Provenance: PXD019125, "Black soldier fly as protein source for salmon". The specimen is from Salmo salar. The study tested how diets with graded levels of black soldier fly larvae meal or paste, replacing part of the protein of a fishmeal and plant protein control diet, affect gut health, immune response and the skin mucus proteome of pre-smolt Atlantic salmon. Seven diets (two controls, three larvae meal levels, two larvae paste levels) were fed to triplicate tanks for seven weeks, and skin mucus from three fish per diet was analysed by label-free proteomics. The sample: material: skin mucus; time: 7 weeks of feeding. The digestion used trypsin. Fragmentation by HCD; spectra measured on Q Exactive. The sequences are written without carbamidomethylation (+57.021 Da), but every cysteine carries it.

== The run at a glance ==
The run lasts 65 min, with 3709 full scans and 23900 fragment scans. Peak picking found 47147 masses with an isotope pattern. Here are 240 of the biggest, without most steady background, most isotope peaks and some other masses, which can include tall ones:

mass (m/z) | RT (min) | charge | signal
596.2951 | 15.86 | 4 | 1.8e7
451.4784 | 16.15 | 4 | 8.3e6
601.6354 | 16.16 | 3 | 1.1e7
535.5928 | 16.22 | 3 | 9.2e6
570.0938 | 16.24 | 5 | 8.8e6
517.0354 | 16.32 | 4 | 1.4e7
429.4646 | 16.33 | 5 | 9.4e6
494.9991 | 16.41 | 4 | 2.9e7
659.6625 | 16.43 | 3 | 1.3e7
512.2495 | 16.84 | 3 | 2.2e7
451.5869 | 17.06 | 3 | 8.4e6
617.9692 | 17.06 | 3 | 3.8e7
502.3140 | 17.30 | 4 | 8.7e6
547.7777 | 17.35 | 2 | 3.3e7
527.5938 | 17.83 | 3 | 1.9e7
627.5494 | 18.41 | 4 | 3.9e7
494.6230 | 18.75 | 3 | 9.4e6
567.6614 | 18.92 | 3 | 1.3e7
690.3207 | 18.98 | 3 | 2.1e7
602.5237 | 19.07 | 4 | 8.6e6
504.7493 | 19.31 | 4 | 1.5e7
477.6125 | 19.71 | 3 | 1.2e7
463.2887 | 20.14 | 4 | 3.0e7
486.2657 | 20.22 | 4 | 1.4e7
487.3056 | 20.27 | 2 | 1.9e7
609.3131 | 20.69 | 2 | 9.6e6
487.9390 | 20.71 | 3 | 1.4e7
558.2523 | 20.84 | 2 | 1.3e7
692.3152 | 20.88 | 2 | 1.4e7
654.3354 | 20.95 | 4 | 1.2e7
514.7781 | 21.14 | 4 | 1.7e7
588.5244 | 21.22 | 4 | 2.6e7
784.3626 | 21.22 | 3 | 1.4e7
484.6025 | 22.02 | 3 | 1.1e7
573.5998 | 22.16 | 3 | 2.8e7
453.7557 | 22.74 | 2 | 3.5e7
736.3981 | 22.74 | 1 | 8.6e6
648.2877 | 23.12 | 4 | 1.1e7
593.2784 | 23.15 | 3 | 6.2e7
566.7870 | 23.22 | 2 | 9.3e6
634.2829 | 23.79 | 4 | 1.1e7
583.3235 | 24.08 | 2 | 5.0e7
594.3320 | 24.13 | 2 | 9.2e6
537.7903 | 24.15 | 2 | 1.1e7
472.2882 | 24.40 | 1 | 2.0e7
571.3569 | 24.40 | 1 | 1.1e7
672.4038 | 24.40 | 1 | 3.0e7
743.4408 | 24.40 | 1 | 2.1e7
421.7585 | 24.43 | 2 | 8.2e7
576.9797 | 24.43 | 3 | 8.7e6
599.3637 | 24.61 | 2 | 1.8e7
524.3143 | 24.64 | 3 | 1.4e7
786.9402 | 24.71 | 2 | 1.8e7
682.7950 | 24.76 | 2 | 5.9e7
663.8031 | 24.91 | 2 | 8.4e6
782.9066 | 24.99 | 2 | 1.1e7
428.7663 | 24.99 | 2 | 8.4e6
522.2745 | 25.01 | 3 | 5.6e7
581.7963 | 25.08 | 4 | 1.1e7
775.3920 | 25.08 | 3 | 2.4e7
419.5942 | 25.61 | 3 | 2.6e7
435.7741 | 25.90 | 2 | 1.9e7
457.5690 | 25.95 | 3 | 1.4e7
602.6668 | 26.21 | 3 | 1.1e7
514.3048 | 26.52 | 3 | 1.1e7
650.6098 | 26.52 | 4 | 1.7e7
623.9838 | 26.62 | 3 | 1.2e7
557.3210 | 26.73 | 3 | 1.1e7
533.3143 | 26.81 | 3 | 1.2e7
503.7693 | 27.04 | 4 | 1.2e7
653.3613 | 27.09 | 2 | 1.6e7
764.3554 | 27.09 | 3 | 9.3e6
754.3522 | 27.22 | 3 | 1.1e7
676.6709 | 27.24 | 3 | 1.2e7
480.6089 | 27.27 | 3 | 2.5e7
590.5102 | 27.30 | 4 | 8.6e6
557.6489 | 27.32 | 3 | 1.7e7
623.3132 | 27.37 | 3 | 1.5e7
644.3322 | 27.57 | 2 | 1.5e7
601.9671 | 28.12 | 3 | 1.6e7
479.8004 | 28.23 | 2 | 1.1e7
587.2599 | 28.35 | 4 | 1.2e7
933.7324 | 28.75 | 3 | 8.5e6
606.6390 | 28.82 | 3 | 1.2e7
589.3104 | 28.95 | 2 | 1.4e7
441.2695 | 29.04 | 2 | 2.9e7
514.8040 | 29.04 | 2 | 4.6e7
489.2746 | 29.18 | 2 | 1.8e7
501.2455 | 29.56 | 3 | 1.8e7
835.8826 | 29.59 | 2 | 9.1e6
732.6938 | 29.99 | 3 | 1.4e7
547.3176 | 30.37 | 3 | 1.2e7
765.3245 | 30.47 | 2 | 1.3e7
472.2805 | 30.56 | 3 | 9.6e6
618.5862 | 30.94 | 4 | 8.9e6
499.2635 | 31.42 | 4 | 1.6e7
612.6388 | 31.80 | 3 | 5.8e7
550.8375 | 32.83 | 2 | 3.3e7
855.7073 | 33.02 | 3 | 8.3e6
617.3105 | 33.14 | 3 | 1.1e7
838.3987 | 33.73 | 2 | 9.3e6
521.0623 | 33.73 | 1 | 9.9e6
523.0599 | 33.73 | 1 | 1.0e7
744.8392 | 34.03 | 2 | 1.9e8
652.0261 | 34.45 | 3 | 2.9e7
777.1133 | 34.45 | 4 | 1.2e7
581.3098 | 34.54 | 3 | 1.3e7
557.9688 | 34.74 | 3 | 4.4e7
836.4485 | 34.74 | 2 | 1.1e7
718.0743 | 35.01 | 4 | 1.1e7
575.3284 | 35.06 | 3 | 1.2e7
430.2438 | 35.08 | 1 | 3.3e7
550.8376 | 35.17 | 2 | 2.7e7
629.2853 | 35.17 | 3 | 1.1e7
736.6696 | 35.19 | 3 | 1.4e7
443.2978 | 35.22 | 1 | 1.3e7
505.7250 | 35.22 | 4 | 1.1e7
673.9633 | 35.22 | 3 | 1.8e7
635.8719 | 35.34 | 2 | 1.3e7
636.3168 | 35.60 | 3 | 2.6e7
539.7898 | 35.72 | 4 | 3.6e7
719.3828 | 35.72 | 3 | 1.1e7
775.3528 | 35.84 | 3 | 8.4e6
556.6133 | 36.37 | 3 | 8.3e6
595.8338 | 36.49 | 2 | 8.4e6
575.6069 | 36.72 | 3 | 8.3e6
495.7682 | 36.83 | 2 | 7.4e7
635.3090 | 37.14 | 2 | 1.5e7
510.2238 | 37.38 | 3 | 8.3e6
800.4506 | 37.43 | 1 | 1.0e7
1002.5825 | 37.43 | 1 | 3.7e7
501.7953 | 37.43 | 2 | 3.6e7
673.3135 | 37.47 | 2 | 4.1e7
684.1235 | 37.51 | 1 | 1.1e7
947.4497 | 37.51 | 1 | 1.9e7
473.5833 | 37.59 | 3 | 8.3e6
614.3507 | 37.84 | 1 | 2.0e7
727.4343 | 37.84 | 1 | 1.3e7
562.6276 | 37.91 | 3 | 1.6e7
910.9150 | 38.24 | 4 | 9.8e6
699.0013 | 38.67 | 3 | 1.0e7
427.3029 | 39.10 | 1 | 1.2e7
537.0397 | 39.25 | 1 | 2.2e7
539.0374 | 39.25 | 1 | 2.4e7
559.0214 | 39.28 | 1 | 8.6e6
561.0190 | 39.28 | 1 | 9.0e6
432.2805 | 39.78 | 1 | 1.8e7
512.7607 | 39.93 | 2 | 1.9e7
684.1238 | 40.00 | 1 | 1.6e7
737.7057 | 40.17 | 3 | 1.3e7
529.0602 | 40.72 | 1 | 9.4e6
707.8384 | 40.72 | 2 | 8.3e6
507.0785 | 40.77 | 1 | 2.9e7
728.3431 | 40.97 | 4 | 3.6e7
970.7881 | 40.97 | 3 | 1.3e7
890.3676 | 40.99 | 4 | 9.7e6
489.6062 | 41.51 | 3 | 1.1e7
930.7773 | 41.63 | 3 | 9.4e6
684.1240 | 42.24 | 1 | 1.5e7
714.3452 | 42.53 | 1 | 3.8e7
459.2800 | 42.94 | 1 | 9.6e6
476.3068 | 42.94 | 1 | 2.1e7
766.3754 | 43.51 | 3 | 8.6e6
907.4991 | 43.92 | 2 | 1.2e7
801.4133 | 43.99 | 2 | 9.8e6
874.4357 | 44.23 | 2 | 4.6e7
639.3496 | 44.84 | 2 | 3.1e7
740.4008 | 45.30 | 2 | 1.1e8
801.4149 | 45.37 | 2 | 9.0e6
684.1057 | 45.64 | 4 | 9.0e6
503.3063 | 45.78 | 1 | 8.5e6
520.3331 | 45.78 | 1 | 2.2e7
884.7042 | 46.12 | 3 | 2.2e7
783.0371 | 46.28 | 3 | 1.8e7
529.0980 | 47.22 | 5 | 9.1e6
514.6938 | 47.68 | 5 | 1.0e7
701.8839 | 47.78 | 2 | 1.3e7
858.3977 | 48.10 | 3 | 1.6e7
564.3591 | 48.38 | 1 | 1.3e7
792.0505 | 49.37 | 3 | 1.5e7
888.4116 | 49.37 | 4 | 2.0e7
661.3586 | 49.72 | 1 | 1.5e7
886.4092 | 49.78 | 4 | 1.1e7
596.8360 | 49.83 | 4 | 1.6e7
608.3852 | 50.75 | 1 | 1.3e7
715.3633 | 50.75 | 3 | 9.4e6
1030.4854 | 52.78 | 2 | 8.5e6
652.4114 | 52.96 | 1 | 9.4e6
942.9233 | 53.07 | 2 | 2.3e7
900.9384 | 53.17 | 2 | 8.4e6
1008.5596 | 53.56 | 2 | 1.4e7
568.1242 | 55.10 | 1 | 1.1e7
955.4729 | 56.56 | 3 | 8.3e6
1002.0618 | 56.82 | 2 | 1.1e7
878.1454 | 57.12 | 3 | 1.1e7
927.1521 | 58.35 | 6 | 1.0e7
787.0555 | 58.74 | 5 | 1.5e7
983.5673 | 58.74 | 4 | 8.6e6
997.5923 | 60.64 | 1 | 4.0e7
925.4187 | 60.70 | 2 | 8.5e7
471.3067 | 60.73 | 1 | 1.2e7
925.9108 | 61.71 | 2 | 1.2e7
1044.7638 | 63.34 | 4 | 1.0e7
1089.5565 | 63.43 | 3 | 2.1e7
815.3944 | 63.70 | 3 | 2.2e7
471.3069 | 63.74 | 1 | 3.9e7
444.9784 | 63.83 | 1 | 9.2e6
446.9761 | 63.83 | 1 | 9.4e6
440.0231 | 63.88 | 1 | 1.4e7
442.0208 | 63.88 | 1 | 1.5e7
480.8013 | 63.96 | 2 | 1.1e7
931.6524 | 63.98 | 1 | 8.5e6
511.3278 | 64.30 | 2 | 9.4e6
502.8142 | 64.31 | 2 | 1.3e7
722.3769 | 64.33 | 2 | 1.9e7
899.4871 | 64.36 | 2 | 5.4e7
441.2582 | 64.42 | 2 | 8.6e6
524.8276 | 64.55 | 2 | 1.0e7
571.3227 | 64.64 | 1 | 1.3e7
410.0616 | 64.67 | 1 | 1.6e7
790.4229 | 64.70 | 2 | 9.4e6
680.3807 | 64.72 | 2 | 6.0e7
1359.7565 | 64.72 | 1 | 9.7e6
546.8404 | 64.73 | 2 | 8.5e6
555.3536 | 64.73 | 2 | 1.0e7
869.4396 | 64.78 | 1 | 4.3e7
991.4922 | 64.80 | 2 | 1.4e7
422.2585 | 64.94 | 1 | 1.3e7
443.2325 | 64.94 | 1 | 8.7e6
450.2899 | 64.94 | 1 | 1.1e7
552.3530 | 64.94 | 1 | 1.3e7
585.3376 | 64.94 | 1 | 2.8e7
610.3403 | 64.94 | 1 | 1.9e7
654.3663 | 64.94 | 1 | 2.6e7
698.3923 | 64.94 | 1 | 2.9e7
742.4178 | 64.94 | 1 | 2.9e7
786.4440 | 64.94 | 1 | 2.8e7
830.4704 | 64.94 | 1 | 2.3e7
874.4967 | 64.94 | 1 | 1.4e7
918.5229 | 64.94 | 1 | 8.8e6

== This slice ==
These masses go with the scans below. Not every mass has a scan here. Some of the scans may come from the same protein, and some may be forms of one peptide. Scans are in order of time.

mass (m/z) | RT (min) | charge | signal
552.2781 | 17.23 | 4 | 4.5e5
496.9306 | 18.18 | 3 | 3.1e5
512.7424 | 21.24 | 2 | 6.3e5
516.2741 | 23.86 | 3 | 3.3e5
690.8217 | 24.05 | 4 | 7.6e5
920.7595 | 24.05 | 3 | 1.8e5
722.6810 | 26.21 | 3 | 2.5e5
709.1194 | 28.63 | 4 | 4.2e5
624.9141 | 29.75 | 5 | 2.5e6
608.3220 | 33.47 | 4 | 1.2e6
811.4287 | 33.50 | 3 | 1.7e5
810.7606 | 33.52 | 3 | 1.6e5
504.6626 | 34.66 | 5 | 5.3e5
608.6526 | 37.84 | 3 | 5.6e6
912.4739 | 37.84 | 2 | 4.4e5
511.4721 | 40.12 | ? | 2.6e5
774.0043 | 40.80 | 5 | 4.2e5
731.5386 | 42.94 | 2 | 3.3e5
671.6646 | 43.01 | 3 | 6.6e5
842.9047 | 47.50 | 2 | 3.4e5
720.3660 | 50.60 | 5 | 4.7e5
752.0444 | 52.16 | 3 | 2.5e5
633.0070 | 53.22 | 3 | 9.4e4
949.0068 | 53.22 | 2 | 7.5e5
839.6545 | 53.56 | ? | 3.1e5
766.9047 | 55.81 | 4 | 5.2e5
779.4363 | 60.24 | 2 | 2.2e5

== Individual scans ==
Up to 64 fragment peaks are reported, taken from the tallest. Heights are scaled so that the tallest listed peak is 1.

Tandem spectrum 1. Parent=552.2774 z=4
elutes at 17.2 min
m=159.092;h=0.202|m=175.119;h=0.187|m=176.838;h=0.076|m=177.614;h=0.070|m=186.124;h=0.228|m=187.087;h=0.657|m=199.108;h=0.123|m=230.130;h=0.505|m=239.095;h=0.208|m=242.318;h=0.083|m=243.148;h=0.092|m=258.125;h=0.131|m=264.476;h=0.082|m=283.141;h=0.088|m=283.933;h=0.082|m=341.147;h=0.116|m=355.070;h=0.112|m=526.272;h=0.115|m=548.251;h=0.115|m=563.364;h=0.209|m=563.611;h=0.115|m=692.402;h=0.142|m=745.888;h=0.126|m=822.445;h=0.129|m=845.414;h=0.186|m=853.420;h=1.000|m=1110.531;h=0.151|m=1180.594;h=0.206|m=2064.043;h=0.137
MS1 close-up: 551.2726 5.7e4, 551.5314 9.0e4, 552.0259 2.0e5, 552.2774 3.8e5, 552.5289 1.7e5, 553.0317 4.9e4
Best candidate: AWGGKPENGKACQEEFIKR isolated at M+1 - probable
Source protein: Fructose-bisphosphate aldolase (ALDOA, C0H9I1)
Explained peaks: Imm-W at 159.092 | y1 at 175.119 | int(GK) at 186.124 | a2 at 230.130 | int(GGK) at 243.148 | b2 at 258.125 | int(PEN) at 341.147 | b15 3+ at 548.251 | y4 at 563.364 | y5 at 692.402 | y14 2+ at 853.420 | y9 at 1180.594

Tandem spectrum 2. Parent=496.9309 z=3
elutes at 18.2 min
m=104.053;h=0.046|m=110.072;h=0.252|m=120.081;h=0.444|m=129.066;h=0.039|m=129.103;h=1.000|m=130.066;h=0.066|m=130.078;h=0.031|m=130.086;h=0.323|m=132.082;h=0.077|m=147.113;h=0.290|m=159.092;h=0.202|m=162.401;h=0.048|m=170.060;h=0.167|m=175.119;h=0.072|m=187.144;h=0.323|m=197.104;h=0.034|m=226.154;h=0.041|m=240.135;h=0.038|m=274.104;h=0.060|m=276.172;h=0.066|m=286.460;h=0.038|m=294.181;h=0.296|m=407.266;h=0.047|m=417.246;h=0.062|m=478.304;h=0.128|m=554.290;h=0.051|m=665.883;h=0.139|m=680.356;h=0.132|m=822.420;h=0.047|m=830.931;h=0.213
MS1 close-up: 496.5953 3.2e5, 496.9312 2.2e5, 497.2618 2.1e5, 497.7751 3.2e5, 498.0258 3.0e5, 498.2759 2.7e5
Best candidate: KFKESSTSDALFK isolated at M+1 - confident
Source protein: Serpin B6 (LOC106590292, A0ABM3E6J5)
Explained peaks: Imm-F at 120.081 | y1-H2O at 129.103 | y1-NH3 at 130.086 | y1 at 147.113 | int(SDA) at 274.104 | b2 at 276.172 | y2 at 294.181 | y3 at 407.266 | y4 at 478.304 | y6 at 680.356

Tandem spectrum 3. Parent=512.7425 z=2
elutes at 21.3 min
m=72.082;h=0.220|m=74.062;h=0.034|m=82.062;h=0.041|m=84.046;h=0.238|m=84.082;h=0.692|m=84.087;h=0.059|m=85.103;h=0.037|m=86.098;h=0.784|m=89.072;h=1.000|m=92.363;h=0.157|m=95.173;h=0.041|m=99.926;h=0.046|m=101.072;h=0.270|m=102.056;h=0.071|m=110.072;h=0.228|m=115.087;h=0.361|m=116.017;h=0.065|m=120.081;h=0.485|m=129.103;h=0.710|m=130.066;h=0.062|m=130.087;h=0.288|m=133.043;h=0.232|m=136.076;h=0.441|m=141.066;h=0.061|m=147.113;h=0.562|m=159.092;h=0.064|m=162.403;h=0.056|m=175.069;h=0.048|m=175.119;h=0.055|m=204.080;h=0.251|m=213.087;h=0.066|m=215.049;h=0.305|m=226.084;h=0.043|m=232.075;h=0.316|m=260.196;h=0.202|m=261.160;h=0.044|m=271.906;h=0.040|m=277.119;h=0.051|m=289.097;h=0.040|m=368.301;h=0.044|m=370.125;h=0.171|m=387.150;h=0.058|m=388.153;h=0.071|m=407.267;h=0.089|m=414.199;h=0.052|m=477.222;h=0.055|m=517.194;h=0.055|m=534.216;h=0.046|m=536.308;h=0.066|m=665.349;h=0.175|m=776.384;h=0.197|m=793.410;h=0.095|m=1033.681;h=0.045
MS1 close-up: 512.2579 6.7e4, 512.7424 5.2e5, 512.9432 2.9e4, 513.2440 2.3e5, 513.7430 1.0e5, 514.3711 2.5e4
Best candidate: ACQEEFIK - confident
Source protein: Fructose-bisphosphate aldolase (ALDOA, C0H9I1)
Explained peaks: Imm-E-H2O at 84.046 | Imm-K-NH3 at 84.082 | Imm-L/I at 86.098 | Imm-Q at 101.072 | Imm-E at 102.056 | Imm-F at 120.081 | y1-H2O at 129.103 | y1-NH3 at 130.087 | Imm-C(cam) at 133.043 | y1 at 147.113 | a2 at 204.080 | b2 at 232.075 | y2 at 260.196 | int(QEE) at 387.150 | y3 at 407.267 | y7 2+ at 477.222 | int(QEEF) at 534.216 | y4 at 536.308 | y5 at 665.349 | y6-NH3 at 776.384 | y6 at 793.410

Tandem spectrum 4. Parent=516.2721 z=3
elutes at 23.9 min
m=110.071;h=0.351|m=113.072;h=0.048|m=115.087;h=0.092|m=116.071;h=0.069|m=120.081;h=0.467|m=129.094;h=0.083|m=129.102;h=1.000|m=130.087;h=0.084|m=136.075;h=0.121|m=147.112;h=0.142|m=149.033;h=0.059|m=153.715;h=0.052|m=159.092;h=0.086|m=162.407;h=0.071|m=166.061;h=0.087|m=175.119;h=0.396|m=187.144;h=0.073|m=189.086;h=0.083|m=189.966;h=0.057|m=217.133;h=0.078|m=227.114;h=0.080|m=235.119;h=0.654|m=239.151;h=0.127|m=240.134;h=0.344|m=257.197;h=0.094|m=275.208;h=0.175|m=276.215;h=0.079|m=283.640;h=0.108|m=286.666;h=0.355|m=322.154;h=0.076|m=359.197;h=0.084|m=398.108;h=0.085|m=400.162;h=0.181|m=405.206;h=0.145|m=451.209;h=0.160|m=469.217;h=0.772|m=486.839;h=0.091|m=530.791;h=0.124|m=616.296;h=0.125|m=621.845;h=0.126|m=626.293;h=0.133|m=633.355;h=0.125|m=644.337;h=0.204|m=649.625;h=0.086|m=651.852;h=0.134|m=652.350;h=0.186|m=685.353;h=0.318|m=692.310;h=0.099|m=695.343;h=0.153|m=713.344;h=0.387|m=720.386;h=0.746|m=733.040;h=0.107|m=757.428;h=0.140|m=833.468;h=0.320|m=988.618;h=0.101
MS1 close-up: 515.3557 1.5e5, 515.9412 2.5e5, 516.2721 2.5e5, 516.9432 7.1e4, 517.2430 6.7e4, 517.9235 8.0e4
Best candidate: PHSFPFLSTEQKK isolated at M+1 - confident
Source protein: Fructose-bisphosphate aldolase (ALDOA, C0H9I1)
Explained peaks: Imm-H at 110.071 | Imm-F at 120.081 | y1-H2O at 129.102 | y1-NH3 at 130.087 | y1 at 147.112 | int(ST) at 189.086 | b2 at 235.119 | y2-H2O at 257.197 | y2 at 275.208 | b5 2+ at 283.640 | b3 at 322.154 | b4-H2O at 451.209 | b4 at 469.217 | y9-NH3 2+ at 530.791 | y5 at 633.355 | b6 at 713.344 | y6 at 720.386 | y7 at 833.468

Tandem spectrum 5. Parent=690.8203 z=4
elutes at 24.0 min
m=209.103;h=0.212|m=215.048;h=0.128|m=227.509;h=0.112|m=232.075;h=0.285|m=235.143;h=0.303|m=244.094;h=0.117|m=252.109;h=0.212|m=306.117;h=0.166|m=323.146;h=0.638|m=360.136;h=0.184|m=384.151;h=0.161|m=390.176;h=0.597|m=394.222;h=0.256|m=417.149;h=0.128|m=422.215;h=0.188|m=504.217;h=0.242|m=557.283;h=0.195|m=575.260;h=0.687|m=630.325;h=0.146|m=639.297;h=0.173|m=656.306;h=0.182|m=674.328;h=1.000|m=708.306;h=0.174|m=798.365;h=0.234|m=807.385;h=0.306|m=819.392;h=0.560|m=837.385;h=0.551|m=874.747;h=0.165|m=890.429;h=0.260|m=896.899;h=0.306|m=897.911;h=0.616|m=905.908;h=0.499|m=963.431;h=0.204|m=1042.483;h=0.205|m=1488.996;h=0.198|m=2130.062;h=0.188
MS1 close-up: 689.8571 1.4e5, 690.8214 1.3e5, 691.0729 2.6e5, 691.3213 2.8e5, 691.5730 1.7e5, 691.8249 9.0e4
Best candidate: ACQGKYVSSGDKGAAGGESLYVANHAY - probable
Source protein: Fructose-bisphosphate aldolase (ALDOA, C0H9I1)
Explained peaks: int(HA) at 209.103 | b2 at 232.075 | int(GGE) at 244.094 | int(NH) at 252.109 | int(ANH) at 323.146 | b3 at 360.136 | y3 at 390.176 | b4 at 417.149 | int(VANH) at 422.215 | y4 at 504.217 | y5 at 575.260 | y6 at 674.328 | b6 at 708.306 | b7 at 807.385 | y7 at 837.385 | y18 2+ at 890.429 | b19-H2O 2+ at 896.899 | b19 2+ at 905.908 | b9-H2O at 963.431

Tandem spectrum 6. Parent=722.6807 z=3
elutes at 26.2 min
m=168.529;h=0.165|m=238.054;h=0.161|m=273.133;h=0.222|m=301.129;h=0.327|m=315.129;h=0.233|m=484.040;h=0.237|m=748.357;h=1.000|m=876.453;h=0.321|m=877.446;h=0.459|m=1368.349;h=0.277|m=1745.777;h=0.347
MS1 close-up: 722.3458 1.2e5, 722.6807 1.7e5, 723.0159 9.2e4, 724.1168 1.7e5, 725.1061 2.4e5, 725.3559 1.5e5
Best candidate: HYNAELEAVDFKSNAETAR isolated at M+1 - possible
Source protein: Serpin B6 (LOC106590292, A0ABM3E6J5), if the peptide is right
Explained peaks: a2 at 273.133 | b2 at 301.129 | int(NAE) at 315.129 | y7 at 748.357 | y8 at 876.453

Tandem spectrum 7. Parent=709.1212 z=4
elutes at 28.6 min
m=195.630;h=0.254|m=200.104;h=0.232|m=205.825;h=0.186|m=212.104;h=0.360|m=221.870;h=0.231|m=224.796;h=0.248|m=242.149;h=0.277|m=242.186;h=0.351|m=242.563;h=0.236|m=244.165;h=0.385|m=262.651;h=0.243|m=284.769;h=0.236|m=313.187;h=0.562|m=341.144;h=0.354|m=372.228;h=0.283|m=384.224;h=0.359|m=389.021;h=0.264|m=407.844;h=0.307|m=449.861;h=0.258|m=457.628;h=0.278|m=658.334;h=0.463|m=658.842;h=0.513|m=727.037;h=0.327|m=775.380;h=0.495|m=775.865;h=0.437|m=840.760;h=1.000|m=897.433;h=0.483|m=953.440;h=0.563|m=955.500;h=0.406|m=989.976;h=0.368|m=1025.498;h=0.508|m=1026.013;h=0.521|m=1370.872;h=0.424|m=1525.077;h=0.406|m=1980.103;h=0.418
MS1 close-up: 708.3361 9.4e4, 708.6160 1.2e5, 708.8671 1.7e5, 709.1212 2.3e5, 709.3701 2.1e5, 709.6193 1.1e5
Best candidate: ALQASALKAWGGKPEN[Deamidated]GKACQEEFIK isolated at M+1 - possible; or ALQASALKAWGGKPENGKACQEEFIK isolated at M+2 - unlikely
Source protein: Fructose-bisphosphate aldolase (ALDOA, C0H9I1), if the peptide is right
Explained peaks, taking the likeliest candidate: y2-H2O at 242.186 | b3 at 313.187 | b4 at 384.224 | y13 2+ at 775.865 | y23 3+ at 840.760 | y7 at 953.440 | y17 2+ at 989.976 | y18 2+ at 1025.498

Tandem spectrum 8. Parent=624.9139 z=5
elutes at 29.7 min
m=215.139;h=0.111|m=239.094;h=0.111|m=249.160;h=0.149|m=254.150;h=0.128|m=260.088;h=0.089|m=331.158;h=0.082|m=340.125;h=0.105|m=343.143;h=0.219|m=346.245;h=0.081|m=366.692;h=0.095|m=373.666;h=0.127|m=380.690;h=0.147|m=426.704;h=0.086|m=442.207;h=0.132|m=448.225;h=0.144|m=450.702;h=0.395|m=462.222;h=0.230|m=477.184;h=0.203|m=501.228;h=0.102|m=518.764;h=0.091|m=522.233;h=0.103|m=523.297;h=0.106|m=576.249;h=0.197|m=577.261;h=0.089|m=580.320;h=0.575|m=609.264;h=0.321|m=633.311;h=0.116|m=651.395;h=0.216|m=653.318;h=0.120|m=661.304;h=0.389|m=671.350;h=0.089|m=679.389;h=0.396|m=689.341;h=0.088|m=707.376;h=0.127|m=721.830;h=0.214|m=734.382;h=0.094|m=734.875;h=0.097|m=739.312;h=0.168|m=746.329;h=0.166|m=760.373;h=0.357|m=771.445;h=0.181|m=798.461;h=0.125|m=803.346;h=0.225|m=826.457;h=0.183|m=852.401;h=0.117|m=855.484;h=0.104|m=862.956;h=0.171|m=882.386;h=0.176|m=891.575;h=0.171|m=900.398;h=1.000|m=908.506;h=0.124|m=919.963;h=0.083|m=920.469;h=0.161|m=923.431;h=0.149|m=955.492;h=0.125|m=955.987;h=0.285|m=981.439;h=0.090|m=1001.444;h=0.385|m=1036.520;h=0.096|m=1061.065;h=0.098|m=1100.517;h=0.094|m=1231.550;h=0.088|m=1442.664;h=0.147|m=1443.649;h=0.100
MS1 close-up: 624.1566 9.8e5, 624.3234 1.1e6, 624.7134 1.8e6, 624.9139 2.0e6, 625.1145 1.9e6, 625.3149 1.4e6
Best candidate: ALSDHHVYLEGTLLKPNMVTPGHSCSQK isolated at M+1 - probable
Source protein: Fructose-bisphosphate aldolase (ALDOA, C0H9I1)
Explained peaks: int(TL) at 215.139 | b3-H2O at 254.150 | b6 2+ at 331.158 | int(SDH) at 340.125 | int(PNM) at 343.143 | y6 2+ at 373.666 | b7 2+ at 380.690 | y8 2+ at 450.702 | b8 2+ at 462.222 | int(SDHH) at 477.184 | y9 2+ at 501.228 | b9 2+ at 518.764 | y4 at 522.233 | y5 at 609.264 | a6 at 633.311 | b12-H2O 2+ at 653.318 | b6 at 661.304 | y13 2+ at 721.830 | y6 at 746.329 | b7 at 760.373 | y7 at 803.346 | y8-H2O at 882.386 | y8 at 900.398 | b8 at 923.431 | y9 at 1001.444 | b9 at 1036.520 | y10 at 1100.517 | y11 at 1231.550 | y13 at 1442.664

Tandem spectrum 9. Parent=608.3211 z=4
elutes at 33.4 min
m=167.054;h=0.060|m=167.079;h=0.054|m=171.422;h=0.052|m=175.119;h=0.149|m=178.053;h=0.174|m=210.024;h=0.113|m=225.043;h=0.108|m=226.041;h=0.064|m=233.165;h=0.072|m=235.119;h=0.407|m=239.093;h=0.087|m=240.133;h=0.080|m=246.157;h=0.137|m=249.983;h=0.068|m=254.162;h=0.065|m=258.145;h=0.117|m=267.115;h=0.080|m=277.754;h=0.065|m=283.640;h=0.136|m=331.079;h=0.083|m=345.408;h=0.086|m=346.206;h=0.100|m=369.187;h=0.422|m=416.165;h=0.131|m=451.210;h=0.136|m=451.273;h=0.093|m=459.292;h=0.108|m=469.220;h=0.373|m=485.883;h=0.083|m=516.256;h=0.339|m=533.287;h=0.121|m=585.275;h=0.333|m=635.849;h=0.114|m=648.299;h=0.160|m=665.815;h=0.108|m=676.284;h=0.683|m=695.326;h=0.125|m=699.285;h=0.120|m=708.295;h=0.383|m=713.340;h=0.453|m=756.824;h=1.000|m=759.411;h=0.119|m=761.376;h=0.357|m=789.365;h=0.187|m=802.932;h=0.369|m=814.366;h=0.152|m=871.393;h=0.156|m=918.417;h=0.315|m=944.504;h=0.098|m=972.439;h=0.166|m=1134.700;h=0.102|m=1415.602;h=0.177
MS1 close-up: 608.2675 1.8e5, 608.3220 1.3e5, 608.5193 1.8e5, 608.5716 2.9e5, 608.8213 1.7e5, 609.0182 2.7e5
Best candidate: PHSFPFLSTEQKKELSDIAQK - probable
Source protein: Fructose-bisphosphate aldolase (ALDOA, C0H9I1)
Explained peaks: b2 at 235.119 | y2-NH3 at 258.145 | b5 2+ at 283.640 | y3 at 346.206 | b4-H2O at 451.210 | y4 at 459.292 | b4 at 469.220 | y11-NH3 2+ at 635.849 | b6-H2O at 695.326 | b6 at 713.340 | y13 2+ at 759.411 | y14 2+ at 802.932

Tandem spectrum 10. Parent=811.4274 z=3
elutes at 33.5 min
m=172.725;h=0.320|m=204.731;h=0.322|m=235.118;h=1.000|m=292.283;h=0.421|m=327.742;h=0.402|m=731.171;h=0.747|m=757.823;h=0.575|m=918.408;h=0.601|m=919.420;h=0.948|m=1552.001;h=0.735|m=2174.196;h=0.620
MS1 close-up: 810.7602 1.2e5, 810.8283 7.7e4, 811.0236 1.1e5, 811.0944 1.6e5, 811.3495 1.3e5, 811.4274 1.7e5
Best candidate: PHSFPFLSTEQKKELSDIAQK isolated at M+2 - unlikely
Source protein: Fructose-bisphosphate aldolase (ALDOA, C0H9I1), if the peptide is right
Explained peaks: b2 at 235.118

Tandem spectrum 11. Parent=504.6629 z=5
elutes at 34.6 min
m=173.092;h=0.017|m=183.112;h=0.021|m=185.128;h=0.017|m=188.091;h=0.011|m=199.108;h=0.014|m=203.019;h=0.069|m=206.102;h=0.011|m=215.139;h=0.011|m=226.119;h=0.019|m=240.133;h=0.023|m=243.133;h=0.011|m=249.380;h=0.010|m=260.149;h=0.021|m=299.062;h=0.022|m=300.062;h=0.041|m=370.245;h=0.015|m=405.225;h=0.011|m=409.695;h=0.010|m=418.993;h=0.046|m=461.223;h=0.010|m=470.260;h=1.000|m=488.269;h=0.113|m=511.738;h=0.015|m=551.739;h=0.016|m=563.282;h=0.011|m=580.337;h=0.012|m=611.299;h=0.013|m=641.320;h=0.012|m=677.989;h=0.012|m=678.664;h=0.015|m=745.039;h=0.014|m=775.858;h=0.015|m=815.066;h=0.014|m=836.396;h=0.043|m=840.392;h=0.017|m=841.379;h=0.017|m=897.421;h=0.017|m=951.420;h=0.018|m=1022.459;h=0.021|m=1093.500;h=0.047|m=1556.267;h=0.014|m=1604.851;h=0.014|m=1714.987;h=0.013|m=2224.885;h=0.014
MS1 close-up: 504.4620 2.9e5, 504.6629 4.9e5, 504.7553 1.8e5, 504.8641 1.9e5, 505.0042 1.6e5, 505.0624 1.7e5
Best candidate: none found

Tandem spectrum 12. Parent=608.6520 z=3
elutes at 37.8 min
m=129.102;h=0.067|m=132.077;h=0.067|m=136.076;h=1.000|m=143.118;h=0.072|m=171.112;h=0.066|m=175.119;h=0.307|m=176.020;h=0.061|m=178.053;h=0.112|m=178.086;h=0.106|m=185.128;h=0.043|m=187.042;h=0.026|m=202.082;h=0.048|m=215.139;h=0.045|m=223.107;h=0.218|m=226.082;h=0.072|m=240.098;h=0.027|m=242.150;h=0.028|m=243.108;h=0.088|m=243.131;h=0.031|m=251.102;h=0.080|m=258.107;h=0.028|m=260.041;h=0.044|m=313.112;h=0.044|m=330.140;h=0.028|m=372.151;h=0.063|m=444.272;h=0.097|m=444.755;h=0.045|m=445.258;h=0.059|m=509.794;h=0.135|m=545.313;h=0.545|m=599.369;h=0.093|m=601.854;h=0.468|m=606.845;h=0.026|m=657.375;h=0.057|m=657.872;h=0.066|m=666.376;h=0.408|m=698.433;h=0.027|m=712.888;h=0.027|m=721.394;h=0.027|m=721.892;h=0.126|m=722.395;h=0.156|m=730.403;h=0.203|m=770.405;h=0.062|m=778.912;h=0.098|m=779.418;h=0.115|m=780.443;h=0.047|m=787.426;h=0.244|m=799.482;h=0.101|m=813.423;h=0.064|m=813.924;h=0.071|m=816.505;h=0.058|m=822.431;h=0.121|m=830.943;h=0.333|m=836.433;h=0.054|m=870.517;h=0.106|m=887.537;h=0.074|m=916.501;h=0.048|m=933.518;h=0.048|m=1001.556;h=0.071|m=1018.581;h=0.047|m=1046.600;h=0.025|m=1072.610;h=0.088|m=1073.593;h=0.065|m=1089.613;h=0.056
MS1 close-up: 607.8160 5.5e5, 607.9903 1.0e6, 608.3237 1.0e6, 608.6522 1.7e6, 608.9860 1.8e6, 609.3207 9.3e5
Best candidate: YSNQEIAMATVTALRR - confident
Source protein: Fructose-bisphosphate aldolase (ALDOA, C0H9I1)
Explained peaks: Imm-Y at 136.076 | y1 at 175.119 | int(IA) at 185.128 | int(SN) at 202.082 | int(EI-CO) at 215.139 | a2 at 223.107 | int(QE-H2O) at 240.098 | int(NQ) at 243.108 | int(EI) at 243.131 | b2 at 251.102 | int(QE) at 258.107 | int(SNQ) at 330.140 | int(NQE) at 372.151 | y8 2+ at 444.272 | y9 2+ at 509.794 | y10 2+ at 545.313 | y11 2+ at 601.854 | y12-H2O 2+ at 657.375 | y12-H2O 2+ 13C at 657.872 | y12 2+ at 666.376 | y6-NH3 at 698.433 | y13-H2O 2+ at 721.394 | y13-NH3 2+ at 721.892 | y13-NH3 2+ 13C at 722.395 | y13 2+ at 730.403 | y14-NH3 2+ at 778.912 | y14-NH3 2+ 13C at 779.418 | y14 2+ at 787.426 | y7-NH3 at 799.482 | y7 at 816.505 | y15-NH3 2+ at 822.431 | y15 2+ at 830.943 | y8-NH3 at 870.517 | y8 at 887.537 | y9-NH3 at 1001.556 | y9 at 1018.581 | y10 at 1089.613

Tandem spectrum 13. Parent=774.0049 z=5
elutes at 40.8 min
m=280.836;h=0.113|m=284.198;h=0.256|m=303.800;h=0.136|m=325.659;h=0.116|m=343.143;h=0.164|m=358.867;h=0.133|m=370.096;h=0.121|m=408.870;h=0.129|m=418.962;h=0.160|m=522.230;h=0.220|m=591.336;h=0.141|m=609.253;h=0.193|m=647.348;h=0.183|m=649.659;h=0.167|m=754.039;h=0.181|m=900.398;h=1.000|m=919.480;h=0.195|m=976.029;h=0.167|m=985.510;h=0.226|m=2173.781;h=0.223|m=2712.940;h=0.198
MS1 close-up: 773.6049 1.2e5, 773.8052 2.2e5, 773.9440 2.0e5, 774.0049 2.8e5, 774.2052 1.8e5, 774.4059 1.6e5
Best candidate: VLAAVYKALSDHHVYLEGTLLKPNMVTPGHSCSQK isolated at M+2 - possible
Source protein: Fructose-bisphosphate aldolase (ALDOA, C0H9I1), if the peptide is right
Explained peaks: b3 at 284.198 | int(PNM) at 343.143 | y4 at 522.230 | y8 at 900.398

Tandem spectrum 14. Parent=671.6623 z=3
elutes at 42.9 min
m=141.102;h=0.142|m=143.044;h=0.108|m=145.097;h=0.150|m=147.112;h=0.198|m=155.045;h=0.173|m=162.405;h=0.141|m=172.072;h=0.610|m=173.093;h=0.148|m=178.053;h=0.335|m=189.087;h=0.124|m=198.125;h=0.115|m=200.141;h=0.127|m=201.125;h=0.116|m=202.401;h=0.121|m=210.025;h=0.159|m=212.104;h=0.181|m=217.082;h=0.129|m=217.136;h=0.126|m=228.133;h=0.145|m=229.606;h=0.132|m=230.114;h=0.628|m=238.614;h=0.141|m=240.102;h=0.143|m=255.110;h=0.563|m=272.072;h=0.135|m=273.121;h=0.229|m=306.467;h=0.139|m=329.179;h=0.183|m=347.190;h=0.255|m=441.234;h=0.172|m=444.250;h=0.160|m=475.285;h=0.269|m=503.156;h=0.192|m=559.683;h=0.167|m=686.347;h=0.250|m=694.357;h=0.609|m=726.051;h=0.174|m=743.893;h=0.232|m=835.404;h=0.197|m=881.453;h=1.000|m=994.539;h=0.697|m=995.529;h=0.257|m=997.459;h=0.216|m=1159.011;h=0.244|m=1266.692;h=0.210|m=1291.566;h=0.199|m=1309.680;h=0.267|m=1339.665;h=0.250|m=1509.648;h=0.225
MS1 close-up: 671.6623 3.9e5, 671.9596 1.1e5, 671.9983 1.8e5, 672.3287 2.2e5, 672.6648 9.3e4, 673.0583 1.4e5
Best candidate: GNTATQMSEVLCFVKAEK - confident
Source protein: Serpin B6 (LOC106590292, A0ABM3E6J5)
Explained peaks: int(TA-CO) at 145.097 | y1 at 147.112 | b2-NH3 at 155.045 | b2 at 172.072 | int(TA) at 173.093 | int(SE-CO) at 189.087 | int(KA) at 200.141 | int(TQ-H2O) at 212.104 | int(SE) at 217.082 | int(TQ) at 230.114 | b3-H2O at 255.110 | b3 at 273.121 | y3-H2O at 329.179 | y3 at 347.190 | y7 2+ at 441.234 | y4 at 475.285 | y14 2+ at 835.404 | y7 at 881.453 | y8 at 994.539 | y11 at 1309.680

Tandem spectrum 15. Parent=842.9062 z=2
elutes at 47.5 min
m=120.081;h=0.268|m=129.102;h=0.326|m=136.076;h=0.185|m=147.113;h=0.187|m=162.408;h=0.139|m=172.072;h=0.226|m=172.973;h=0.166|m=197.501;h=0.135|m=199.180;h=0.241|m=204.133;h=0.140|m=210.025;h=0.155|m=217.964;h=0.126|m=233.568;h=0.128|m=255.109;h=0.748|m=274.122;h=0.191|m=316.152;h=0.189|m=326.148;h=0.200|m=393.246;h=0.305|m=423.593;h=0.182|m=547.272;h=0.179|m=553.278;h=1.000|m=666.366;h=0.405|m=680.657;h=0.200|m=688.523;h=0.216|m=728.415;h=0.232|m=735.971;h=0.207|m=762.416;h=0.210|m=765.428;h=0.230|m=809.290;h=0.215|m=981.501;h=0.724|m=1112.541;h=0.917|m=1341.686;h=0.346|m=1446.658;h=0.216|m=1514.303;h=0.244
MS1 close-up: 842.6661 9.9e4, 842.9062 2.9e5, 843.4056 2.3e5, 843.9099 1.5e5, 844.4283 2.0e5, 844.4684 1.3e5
Relative to scan 14, this peptide measures about 328.17 Da lighter. The peaks in common include that scan's b2 and y1. Shifted by that mass: that scan's y7 to 553.278 (y4 here), y8 to 666.366 (y5 here), y11 to 981.501 (y8 here).
Best candidate: GNTATQMSEVLCFVK - confident
Source protein: Serpin B6 (LOC106590292, A0ABM3E6J5)
Explained peaks: Imm-F at 120.081 | y1-H2O at 129.102 | y1 at 147.113 | b2 at 172.072 | b3-H2O at 255.109 | int(LC) at 274.122 | int(SEV) at 316.152 | b4-H2O at 326.148 | y3 at 393.246 | y4 at 553.278 | y5 at 666.366 | y6 at 765.428 | y8 at 981.501 | y9 at 1112.541

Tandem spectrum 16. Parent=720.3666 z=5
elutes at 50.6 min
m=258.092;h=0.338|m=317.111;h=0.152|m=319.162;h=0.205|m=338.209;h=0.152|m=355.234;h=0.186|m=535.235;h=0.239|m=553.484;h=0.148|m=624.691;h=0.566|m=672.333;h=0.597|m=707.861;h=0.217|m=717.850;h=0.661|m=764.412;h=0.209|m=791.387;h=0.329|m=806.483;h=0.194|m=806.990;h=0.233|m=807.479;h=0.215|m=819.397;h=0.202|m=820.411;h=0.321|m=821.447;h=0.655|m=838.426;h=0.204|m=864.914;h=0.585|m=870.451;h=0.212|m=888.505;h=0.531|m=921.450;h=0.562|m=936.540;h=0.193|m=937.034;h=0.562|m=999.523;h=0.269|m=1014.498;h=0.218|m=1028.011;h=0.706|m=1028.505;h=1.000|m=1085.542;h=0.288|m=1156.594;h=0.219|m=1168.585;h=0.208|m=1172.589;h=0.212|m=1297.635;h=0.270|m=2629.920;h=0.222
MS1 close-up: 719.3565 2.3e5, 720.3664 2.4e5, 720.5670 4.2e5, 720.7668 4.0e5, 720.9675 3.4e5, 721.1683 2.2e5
Best candidate: QLLFTADRVEPCIGGVIFFHETLYQKTDDGK - probable
Source protein: Fructose-bisphosphate aldolase (ALDOA, C0H9I1)
Explained peaks: y3 at 319.162 | b3-NH3 at 338.209 | b3 at 355.234 | y5 at 535.235 | y12 2+ at 717.850 | y7 at 791.387 | b15-H2O 2+ at 820.411 | y14 2+ at 864.914 | b16-NH3 2+ at 870.451 | y15 2+ at 921.450 | y18 2+ at 1028.011 | y18 2+ 13C at 1028.505 | b10-NH3 at 1156.594 | y10 at 1168.585 | y11 at 1297.635

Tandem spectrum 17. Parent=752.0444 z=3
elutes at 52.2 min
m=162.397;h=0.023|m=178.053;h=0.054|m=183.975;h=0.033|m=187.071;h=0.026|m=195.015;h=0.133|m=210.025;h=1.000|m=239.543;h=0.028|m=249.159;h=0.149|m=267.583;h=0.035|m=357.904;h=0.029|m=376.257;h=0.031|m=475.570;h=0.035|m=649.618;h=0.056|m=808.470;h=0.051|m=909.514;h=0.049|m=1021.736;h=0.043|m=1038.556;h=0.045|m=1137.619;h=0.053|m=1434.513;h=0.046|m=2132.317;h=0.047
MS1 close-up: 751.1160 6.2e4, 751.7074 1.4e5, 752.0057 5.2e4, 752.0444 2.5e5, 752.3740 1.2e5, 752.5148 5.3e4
Best candidate: LYGEQSYQFVETFLGDTKK isolated at M+1 - probable
Source protein: Serpin B6 (LOC106590292, A0ABM3E6J5)
Explained peaks: a2 at 249.159 | y3 at 376.257 | y7 at 808.470 | y8 at 909.514 | y9 at 1038.556 | y10 at 1137.619

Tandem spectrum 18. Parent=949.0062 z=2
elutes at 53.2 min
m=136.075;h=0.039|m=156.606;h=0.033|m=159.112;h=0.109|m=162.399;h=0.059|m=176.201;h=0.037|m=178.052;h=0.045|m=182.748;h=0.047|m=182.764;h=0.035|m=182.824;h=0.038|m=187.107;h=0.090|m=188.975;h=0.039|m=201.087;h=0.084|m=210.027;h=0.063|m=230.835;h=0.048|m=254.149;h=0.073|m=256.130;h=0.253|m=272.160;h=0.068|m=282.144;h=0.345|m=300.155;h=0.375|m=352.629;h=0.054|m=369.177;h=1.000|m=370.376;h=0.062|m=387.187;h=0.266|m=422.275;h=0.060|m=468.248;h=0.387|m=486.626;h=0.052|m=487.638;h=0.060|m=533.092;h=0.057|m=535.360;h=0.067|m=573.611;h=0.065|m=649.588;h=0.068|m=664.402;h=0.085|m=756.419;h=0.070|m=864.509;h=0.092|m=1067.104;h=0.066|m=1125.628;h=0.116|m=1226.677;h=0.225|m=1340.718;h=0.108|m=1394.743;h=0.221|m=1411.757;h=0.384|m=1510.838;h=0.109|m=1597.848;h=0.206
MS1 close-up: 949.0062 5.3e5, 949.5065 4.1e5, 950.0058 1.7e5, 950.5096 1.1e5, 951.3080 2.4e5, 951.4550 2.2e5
Best candidate: [Acetyl]-ASVSVANTNFSLELFKK - confident
Source protein: Serpin B6 (LOC106590292, A0ABM3E6J5)
Explained peaks: int(SV-CO) at 159.112 | int(SV) at 187.107 | b2 at 201.087 | a3 at 272.160 | b3-H2O at 282.144 | b3 at 300.155 | b4-H2O at 369.177 | b4 at 387.187 | y3 at 422.275 | b5-H2O at 468.248 | y4 at 535.360 | y5 at 664.402 | y9 at 1125.628 | y10 at 1226.677 | y11 at 1340.718 | y12 at 1411.757 | y14 at 1597.848

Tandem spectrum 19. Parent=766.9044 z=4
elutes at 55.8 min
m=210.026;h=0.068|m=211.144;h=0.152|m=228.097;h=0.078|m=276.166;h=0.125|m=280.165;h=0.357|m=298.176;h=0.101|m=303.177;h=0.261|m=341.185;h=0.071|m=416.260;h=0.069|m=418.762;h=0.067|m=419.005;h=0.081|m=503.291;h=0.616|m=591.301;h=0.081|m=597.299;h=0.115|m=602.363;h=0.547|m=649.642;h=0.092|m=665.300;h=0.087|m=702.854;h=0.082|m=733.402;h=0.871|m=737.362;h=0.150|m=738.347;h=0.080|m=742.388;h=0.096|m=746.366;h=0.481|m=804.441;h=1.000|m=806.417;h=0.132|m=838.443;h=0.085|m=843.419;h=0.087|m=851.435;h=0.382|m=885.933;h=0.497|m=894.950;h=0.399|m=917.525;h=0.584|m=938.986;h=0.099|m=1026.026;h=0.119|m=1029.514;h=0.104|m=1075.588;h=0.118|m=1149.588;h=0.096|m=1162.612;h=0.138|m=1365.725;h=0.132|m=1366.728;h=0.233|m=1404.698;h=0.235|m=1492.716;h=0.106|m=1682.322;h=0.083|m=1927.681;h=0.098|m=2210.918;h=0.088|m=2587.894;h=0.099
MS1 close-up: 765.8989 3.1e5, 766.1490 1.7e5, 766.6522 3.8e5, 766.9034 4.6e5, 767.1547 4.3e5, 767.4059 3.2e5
Best candidate: ITEHNKTGNVFYSPLSISSALAMVSLGAR isolated at M+1 - probable
Source protein: Serpin B6 (LOC106590292, A0ABM3E6J5)
Explained peaks: int(PL) at 211.144 | int(SPL-H2O) at 280.165 | int(SPL) at 298.176 | y3 at 303.177 | y4 at 416.260 | y5 at 503.291 | y6 at 602.363 | b12 2+ at 702.854 | y7 at 733.402 | b13-H2O 2+ at 737.362 | b13 2+ at 746.366 | y8 at 804.441 | b7-H2O at 806.417 | b15 2+ at 851.435 | b16-H2O 2+ at 885.933 | b16 2+ at 894.950 | y9 at 917.525 | b19-H2O 2+ at 1029.514 | y11 at 1075.588 | y12 at 1162.612 | b12 at 1404.698

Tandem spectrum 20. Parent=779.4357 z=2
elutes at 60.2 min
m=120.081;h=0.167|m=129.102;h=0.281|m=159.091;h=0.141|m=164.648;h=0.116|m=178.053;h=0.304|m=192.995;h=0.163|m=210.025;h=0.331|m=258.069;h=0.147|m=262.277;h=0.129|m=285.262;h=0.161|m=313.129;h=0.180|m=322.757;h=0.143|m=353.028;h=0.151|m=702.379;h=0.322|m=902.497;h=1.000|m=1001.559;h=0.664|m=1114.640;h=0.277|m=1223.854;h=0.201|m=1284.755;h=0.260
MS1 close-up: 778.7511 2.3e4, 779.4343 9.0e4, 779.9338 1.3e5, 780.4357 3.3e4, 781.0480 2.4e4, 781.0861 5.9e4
Best candidate: WSGLLVTVGEVLER - probable
Source protein: Protein PRRC1 (prrc1, A0A1S3M8V0)
Explained peaks: Imm-W at 159.091 | b3-H2O at 313.129 | y6 at 702.379 | y8 at 902.497 | y9 at 1001.559 | y10 at 1114.640 | y12 at 1284.755

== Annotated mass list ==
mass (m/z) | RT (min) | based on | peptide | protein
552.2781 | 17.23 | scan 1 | AWGGKPENGKACQEEFIKR isolated at M+1 | ALDOA
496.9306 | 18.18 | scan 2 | KFKESSTSDALFK isolated at M+1 | Serpin B6 (A0ABM3E6J5)
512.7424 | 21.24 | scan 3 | ACQEEFIK | ALDOA
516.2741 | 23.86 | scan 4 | PHSFPFLSTEQKK isolated at M+1 | ALDOA
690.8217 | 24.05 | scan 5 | ACQGKYVSSGDKGAAGGESLYVANHAY | ALDOA
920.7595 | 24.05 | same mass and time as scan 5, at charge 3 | ACQGKYVSSGDKGAAGGESLYVANHAY | ALDOA
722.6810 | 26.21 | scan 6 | HYNAELEAVDFKSNAETAR isolated at M+1 (uncertain) | Serpin B6 (A0ABM3E6J5), if the peptide is right
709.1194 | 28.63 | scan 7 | ALQASALKAWGGKPEN[Deamidated]GKACQEEFIK isolated at M+1 (only a guess) | ALDOA, if the peptide is right
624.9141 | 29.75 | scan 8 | ALSDHHVYLEGTLLKPNMVTPGHSCSQK isolated at M+1 | ALDOA
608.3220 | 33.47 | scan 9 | PHSFPFLSTEQKKELSDIAQK | ALDOA
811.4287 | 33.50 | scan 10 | PHSFPFLSTEQKKELSDIAQK isolated at M+2 (only a guess) | ALDOA, if the peptide is right
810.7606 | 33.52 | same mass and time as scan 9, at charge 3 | PHSFPFLSTEQKKELSDIAQK | ALDOA
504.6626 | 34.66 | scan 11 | unlabelled | -
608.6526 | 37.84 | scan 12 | YSNQEIAMATVTALRR | ALDOA
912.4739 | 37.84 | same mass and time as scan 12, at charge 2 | YSNQEIAMATVTALRR | ALDOA
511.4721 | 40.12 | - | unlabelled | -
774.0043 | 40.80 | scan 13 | VLAAVYKALSDHHVYLEGTLLKPNMVTPGHSCSQK isolated at M+2 (uncertain) | ALDOA, if the peptide is right
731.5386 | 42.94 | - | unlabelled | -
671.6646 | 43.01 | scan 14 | GNTATQMSEVLCFVKAEK | Serpin B6 (A0ABM3E6J5)
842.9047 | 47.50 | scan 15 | GNTATQMSEVLCFVK | Serpin B6 (A0ABM3E6J5)
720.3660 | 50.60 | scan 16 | QLLFTADRVEPCIGGVIFFHETLYQKTDDGK | ALDOA
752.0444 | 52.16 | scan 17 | LYGEQSYQFVETFLGDTKK isolated at M+1 | Serpin B6 (A0ABM3E6J5)
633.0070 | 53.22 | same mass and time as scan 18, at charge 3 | [Acetyl]-ASVSVANTNFSLELFKK | Serpin B6 (A0ABM3E6J5)
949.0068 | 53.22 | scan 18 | [Acetyl]-ASVSVANTNFSLELFKK | Serpin B6 (A0ABM3E6J5)
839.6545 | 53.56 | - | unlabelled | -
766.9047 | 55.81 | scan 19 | ITEHNKTGNVFYSPLSISSALAMVSLGAR isolated at M+1 | Serpin B6 (A0ABM3E6J5)
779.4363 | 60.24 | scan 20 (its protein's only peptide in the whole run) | WSGLLVTVGEVLER | prrc1 (rests on one peptide)

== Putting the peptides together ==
- Scans 1, 3, 4, 5, 8, 9, 12 and 16: 8 peptides of Fructose-bisphosphate aldolase (ALDOA, C0H9I1). These scans cover residues 2-22, 61-91, 215-258, 312-330 and 337-363 of its 363 residues. Scans 7, 10 and 13 may belong here too.
- Scans 2, 14, 15, 17, 18 and 19: 6 peptides of Serpin B6 (LOC106590292, A0ABM3E6J5). These scans cover residues 2-65, 124-142 and 206-218 of its 412 residues. Scan 6 may belong here too.